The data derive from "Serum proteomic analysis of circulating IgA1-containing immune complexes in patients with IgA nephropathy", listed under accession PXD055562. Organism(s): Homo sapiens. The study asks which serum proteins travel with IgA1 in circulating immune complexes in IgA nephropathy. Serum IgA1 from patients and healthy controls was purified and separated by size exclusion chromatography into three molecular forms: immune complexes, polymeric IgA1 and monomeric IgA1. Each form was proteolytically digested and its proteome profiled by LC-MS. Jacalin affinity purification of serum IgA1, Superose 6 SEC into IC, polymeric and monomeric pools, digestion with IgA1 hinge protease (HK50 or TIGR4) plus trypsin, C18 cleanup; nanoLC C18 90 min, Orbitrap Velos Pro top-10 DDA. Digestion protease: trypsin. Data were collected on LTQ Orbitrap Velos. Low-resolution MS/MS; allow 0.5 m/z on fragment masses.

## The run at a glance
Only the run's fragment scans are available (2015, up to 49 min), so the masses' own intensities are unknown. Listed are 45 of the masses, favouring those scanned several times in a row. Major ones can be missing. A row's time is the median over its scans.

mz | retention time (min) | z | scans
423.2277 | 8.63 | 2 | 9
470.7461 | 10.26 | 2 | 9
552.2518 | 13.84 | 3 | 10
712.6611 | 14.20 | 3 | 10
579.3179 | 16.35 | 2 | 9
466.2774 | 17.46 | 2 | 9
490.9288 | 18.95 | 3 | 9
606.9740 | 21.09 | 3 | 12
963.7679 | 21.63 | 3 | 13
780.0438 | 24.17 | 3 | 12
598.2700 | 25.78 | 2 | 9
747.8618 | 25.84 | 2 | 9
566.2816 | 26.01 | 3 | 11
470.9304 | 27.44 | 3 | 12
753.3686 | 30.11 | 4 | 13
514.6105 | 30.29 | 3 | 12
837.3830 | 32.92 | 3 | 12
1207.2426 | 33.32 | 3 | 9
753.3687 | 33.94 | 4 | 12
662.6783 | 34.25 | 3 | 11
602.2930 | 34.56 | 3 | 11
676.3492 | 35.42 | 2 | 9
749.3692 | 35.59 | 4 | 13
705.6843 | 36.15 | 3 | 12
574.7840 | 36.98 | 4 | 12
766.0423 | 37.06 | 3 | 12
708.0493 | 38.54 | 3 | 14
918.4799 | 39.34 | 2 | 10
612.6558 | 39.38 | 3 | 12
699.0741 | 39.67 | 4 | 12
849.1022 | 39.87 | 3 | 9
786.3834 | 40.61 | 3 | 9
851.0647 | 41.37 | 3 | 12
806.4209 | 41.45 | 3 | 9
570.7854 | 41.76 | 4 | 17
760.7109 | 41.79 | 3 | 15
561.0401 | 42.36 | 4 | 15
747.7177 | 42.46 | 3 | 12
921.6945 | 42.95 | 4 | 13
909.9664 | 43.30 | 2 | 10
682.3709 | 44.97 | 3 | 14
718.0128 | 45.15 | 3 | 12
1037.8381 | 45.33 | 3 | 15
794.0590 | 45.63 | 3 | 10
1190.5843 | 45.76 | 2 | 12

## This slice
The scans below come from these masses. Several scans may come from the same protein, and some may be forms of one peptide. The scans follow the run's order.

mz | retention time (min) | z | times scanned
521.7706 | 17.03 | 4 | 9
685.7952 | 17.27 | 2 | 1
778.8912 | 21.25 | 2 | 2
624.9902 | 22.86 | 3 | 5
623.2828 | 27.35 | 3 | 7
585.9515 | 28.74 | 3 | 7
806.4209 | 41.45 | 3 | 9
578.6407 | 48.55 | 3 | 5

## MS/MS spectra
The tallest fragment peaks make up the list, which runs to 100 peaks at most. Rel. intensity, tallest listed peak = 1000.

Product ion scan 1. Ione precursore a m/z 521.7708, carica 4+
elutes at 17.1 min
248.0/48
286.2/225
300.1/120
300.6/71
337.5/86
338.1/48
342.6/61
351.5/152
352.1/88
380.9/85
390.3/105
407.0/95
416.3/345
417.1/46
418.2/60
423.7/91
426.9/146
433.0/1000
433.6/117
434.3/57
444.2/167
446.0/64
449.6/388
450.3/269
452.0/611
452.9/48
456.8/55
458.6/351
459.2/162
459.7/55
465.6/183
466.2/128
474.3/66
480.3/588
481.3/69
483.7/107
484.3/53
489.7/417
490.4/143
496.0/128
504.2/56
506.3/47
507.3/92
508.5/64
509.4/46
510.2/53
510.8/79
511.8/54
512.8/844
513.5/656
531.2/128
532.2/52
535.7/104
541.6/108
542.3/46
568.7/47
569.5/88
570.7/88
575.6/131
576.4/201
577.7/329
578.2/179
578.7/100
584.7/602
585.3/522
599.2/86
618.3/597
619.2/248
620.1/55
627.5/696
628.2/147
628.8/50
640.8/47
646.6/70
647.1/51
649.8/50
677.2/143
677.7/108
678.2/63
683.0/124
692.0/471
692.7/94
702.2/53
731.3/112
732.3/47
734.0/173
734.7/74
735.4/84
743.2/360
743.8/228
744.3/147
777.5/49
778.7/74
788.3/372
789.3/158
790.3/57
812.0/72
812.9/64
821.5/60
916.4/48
Likeliest peptide: HKVYACEVTHQGLSSPVTK (99%)
Fragment assignments: y10+++ or b6++ (352.1) | b7++ (416.3) | b11+++ (433.0) | y4 (444.2) | b12+++ (452.0) | y9++ (458.6) | b13+++ (489.7) | y5 (531.2) | y5 13C (532.2) | y11++ (577.7) | b10++ (584.7) | b5 (599.2) | y6 (618.3) | y6 13C (619.2) | y12++ (627.5) | b12++ (677.7) | y13++ (692.0) | b6 (702.2) | y7 (731.3) | y7 13C (732.3) | b13++ (734.0) | y14++ (743.2) | b14++ (777.5) | y8 (788.3) | y8 13C (789.3) | y9 (916.4)

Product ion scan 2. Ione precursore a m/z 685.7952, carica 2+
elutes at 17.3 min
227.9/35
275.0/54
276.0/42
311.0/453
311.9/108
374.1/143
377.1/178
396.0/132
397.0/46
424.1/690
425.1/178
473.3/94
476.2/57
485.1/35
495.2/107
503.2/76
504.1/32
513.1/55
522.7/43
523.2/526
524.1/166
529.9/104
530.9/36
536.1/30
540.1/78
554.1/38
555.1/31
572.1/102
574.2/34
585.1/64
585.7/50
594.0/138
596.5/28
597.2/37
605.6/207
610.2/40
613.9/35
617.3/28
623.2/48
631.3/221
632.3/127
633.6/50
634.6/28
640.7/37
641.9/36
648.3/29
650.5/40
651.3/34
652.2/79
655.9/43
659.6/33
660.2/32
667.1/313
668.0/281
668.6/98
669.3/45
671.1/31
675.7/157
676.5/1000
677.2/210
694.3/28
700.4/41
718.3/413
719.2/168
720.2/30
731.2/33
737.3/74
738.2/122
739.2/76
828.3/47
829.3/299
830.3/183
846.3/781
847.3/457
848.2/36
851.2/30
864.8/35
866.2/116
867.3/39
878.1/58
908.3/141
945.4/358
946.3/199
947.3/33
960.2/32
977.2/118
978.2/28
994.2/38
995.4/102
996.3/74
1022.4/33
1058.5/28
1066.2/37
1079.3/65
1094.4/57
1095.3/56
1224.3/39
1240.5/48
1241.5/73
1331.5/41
Likeliest peptide: GCMGNGNNFVTEK (85%); GCMGNGNNVFTEK (15%)
Fragment assignments, taking the likeliest candidate: y3 (377.1) | y4 (476.2) | b7-NH3 (617.3) | y5 (623.2) | p-H2O++ (676.5) | b8-NH3 (731.2) | y6 (737.3) | y8 (908.3) | b10-NH3 (977.2) | b10-NH3 13C (978.2) | y9 (1022.4)

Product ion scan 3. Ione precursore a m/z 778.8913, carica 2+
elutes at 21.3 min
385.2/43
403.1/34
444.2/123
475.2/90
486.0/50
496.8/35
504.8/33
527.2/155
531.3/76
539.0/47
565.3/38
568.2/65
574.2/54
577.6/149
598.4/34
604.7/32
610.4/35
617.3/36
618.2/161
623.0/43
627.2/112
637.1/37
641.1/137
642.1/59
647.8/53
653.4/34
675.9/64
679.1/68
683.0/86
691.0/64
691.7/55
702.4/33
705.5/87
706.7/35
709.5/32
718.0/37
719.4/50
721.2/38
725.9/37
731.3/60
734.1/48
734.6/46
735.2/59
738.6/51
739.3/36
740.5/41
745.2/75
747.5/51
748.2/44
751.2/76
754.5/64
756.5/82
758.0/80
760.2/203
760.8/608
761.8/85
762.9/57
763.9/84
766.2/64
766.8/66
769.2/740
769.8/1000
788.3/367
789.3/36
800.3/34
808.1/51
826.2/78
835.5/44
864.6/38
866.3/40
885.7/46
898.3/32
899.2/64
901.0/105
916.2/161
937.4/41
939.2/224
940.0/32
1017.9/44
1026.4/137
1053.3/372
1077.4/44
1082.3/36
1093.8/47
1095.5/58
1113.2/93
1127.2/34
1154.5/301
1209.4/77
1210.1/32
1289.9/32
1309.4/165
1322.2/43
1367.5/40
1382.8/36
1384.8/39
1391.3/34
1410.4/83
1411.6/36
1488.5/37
Relative to scan 1, this peptide measures about 527.29 Da lighter. Shared peaks include scan 1's y4, y5, y6, y7, y8, y9, y11++ and y12++.
Likeliest peptide: ACEVTHQGLSSPVTK (99%)
Fragment assignments: b4 (403.1) | y4 (444.2) | b5-H2O (486.0) | y10++ (527.2) | y5 (531.3) | y11++ (577.6) | y6 (618.2) | b6-H2O (623.0) | y12++ (627.2) | b6 (641.1) | b6 13C (642.1) | y7 (731.3) | b7-H2O (751.2) | b7 (769.2) | p-H2O++ (769.8) | y8 (788.3) | y8 13C (789.3) | b8-H2O (808.1) | b8 (826.2) | y9-H2O (898.3) | y9 (916.2) | b9 (939.2) | b9 13C (940.0) | b10 (1026.4) | y10 (1053.3) | b11 (1113.2) | y11 (1154.5) | b13 (1309.4) | b14 (1410.4)

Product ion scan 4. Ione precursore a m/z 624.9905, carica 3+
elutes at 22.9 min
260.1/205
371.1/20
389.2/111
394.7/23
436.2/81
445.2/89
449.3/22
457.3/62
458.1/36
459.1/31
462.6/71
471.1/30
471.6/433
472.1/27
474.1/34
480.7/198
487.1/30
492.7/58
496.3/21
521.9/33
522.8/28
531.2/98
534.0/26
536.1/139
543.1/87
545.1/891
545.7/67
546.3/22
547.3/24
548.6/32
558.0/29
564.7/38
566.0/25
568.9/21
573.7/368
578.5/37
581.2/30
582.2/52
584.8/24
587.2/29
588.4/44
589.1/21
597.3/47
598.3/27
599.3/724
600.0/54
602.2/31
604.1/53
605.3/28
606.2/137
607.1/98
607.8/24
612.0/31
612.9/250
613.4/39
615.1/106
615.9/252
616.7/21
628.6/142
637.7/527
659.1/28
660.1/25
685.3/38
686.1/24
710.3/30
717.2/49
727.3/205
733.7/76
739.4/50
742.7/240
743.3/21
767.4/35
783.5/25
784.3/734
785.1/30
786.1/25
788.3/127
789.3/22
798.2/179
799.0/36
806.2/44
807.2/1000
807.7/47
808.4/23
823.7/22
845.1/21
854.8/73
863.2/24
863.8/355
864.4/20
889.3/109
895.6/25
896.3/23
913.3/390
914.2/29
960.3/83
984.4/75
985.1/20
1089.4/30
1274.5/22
Likeliest peptide: IIPGDESSNATLLTNAEK (65%)
Fragment assignments: y8++ (445.2) | y9++ (480.7) | b11++ (543.1) | y5-NH3 (545.1) | y11++ (581.2) | y12-H2O++ (615.9) | y7 (788.3) | y7 13C (789.3) | b17++ (863.8) | y8 (889.3) | b9 (913.3) | b9 13C (914.2) | y9 (960.3) | b10 (984.4)

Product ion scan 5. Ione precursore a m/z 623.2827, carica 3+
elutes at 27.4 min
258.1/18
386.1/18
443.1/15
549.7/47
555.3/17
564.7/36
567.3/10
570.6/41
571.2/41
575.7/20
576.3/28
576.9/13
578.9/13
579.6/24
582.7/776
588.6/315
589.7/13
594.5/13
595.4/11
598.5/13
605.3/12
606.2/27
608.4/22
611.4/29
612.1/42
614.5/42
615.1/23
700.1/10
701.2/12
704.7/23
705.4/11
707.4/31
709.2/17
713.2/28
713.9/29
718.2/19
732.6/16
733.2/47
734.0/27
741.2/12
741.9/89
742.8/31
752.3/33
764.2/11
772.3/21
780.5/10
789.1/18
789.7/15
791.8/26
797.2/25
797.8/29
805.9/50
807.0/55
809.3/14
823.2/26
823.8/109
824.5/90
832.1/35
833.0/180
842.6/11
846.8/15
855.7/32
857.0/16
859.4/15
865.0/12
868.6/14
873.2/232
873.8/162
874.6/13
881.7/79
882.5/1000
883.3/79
Likeliest peptide: SAVQGPPERDLCGCYSVS (99%)
Fragment assignments: y6 (615.1) | b14++ (707.4) | y14++ (741.9) | y15++ (805.9) | b16-H2O++ or b16-NH3++ (823.8) | b17-H2O++ (873.2)

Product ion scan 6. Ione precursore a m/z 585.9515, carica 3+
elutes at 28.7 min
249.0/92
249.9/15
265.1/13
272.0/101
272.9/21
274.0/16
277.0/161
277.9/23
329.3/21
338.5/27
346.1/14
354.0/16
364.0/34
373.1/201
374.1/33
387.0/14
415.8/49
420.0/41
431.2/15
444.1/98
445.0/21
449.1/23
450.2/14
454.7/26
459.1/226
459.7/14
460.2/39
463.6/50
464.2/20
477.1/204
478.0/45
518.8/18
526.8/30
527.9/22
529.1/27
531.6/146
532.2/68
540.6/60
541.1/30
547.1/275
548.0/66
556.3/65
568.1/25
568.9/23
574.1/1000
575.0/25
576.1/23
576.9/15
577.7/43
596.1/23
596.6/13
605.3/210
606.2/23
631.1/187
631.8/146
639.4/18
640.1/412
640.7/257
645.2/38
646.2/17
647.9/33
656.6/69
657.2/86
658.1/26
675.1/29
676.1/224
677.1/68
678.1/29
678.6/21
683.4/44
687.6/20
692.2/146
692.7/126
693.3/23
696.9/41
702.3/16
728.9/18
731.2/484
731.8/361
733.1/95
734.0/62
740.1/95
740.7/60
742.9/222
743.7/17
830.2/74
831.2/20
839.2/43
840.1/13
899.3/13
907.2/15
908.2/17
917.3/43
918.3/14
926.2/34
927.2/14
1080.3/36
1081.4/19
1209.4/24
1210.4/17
Likeliest peptide: DSAVAAPVLGAEQSSPEGA (50%)
Fragment assignments: y4 or b4 (373.1) | b5 (444.1) | b5 13C (445.0) | b11++ (477.1) | y6 (547.1) | y6 13C (548.0) | b13++ (605.3) | b14-H2O++ (640.1) | y7-H2O (657.2) | y7-H2O 13C (658.1) | y7 (675.1) | b15++ (692.2) | b16-H2O++ (731.8)

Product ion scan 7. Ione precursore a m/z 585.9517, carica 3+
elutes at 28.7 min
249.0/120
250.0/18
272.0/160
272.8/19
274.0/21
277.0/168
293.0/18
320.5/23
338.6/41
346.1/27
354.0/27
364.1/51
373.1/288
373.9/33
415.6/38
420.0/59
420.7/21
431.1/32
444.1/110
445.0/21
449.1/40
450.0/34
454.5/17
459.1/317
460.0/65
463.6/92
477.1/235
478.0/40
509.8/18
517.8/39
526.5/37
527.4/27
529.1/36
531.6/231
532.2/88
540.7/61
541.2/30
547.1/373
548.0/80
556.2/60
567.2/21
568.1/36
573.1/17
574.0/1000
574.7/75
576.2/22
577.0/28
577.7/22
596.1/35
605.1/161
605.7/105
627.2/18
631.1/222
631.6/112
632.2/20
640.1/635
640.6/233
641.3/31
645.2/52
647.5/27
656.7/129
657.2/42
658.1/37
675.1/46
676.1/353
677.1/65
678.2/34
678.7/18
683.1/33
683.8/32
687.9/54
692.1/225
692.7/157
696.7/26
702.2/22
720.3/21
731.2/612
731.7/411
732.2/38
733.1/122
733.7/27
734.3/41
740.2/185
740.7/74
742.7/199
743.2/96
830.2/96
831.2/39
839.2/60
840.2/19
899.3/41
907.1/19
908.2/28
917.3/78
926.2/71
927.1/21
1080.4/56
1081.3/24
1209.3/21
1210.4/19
Likeliest peptide: DSAVAAPVLGAEQSSPEGA (35%)
Fragment assignments: b3 (274.0) | y4 or b4 (373.1) | b5 (444.1) | b5 13C (445.0) | b11++ (477.1) | y6-H2O (529.1) | b12-H2O++ (532.2) | y6 (547.1) | y6 13C (548.0) | b13++ (605.1) | b14-H2O++ (640.1) | y7 (675.1) | b15++ (692.1) | b16-H2O++ (731.7)

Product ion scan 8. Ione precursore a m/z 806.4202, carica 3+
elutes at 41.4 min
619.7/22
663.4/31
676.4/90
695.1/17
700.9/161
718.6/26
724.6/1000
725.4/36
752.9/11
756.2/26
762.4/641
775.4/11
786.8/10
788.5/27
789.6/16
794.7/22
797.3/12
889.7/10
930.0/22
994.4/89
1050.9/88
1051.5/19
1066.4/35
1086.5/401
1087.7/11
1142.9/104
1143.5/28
Likeliest peptide: AEGAWPRGPGPGAVQREAAELAAR (90%)
Fragment assignments: b22+++ (724.6) | b16++ (794.7) | b19++ (930.0) | b20++ (994.4) | b21++ (1050.9) | b22++ (1086.5)

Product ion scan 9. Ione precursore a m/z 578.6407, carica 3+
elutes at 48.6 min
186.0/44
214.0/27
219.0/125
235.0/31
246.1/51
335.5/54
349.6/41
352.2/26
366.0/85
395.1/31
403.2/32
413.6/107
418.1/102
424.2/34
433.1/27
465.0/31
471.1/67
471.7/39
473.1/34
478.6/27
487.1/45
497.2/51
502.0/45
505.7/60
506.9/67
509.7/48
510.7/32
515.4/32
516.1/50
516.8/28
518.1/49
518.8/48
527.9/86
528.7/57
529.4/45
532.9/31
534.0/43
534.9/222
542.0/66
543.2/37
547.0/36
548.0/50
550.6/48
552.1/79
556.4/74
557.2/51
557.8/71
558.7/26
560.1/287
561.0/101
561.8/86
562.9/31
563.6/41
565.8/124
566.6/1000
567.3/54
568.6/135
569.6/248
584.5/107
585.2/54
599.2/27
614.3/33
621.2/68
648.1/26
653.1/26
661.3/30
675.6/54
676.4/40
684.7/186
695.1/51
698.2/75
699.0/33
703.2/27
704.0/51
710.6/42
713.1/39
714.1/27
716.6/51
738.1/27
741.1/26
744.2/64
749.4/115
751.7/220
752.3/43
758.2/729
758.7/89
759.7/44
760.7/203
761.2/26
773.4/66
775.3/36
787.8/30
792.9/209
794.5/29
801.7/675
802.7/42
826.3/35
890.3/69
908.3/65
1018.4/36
Likeliest peptide: NVKENIQDNISLFSL (99%)
Fragment assignments: a2 (186.0) | b2 (214.0) | y2 (219.0) | y3 (366.0) | b7++ (413.6) | b9++ (527.9) | b10++ (584.5) | b5 (585.2) | b12++ (684.7) | b6 (698.2) | b6 13C (699.0) | b13-H2O++ (749.4) | y13-H2O++ (751.7) | b13++ (758.2) | y13++ (760.7) | b14-H2O++ (792.9) | b14++ (801.7) | b7 (826.3) | y8 (908.3)

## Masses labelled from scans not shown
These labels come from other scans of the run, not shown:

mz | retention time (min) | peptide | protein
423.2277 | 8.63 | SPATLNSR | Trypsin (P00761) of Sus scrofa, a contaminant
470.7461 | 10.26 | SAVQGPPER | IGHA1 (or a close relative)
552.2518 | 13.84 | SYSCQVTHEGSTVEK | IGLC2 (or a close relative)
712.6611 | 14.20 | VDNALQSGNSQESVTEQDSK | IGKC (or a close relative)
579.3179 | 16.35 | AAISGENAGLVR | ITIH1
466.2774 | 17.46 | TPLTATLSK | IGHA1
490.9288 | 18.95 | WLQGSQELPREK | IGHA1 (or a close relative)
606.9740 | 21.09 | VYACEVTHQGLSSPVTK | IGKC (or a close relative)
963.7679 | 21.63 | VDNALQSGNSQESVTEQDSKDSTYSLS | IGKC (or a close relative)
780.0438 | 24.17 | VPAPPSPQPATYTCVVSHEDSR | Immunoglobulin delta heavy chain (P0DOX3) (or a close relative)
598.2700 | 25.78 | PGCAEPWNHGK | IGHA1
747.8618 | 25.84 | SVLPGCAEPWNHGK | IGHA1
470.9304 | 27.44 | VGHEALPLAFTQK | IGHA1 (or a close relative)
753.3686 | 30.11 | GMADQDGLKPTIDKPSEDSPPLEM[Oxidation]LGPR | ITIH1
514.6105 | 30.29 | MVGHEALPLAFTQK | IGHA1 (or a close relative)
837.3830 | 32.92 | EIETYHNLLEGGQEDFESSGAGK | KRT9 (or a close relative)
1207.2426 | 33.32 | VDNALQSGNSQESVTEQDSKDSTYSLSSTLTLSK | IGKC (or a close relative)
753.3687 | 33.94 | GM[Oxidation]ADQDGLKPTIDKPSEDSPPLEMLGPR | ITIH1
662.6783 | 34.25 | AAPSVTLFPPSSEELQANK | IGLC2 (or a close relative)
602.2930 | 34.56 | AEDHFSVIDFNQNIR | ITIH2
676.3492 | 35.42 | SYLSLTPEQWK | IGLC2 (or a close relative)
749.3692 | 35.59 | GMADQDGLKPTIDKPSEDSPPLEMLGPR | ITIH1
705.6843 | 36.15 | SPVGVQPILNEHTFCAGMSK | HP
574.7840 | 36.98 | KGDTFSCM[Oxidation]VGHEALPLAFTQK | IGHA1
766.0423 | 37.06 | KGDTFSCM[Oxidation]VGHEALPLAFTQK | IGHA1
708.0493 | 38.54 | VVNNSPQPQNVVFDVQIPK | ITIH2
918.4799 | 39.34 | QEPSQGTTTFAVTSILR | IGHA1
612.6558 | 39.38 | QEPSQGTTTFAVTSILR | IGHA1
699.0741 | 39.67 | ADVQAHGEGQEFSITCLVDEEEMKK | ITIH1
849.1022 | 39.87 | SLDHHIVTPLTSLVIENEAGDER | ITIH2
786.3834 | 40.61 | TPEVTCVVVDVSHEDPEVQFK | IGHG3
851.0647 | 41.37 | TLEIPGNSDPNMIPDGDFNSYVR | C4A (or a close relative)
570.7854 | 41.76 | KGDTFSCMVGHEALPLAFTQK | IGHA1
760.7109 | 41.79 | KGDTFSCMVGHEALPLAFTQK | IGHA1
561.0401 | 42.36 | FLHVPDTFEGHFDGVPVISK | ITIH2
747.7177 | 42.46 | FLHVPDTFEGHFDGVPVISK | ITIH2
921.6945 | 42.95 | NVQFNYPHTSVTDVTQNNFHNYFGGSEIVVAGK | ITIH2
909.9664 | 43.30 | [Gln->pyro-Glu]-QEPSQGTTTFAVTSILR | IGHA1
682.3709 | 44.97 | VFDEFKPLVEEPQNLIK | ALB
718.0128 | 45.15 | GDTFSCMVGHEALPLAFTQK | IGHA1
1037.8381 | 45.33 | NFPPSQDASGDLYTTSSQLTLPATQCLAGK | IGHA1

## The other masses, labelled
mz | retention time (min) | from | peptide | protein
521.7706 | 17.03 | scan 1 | HKVYACEVTHQGLSSPVTK | IGKC (or a close relative)
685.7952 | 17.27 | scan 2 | GCMGNGNNFVTEK | AMBP
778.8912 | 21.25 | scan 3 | ACEVTHQGLSSPVTK | IGKC (or a close relative)
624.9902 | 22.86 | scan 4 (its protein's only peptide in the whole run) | IIPGDESSNATLLTNAEK (uncertain) | MAGI1, if the peptide is right (rests on one peptide)
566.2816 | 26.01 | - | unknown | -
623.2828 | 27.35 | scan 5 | SAVQGPPERDLCGCYSVS | IGHA1 (or a close relative)
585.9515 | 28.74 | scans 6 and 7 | DSAVAAPVLGAEQSSPEGA (uncertain) | TMEM200C, if the peptide is right
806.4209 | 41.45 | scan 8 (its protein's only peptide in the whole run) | AEGAWPRGPGPGAVQREAAELAAR | HMX1 (rests on one peptide)
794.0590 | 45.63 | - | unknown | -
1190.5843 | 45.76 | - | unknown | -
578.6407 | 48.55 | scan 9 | NVKENIQDNISLFSL | ITIH2

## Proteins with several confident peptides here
- Scans 1 and 3: 2 peptides of Immunoglobulin kappa constant (IGKC, P01834). These scans cover residues 82-100 of its 107 residues. Each could also come from a close relative.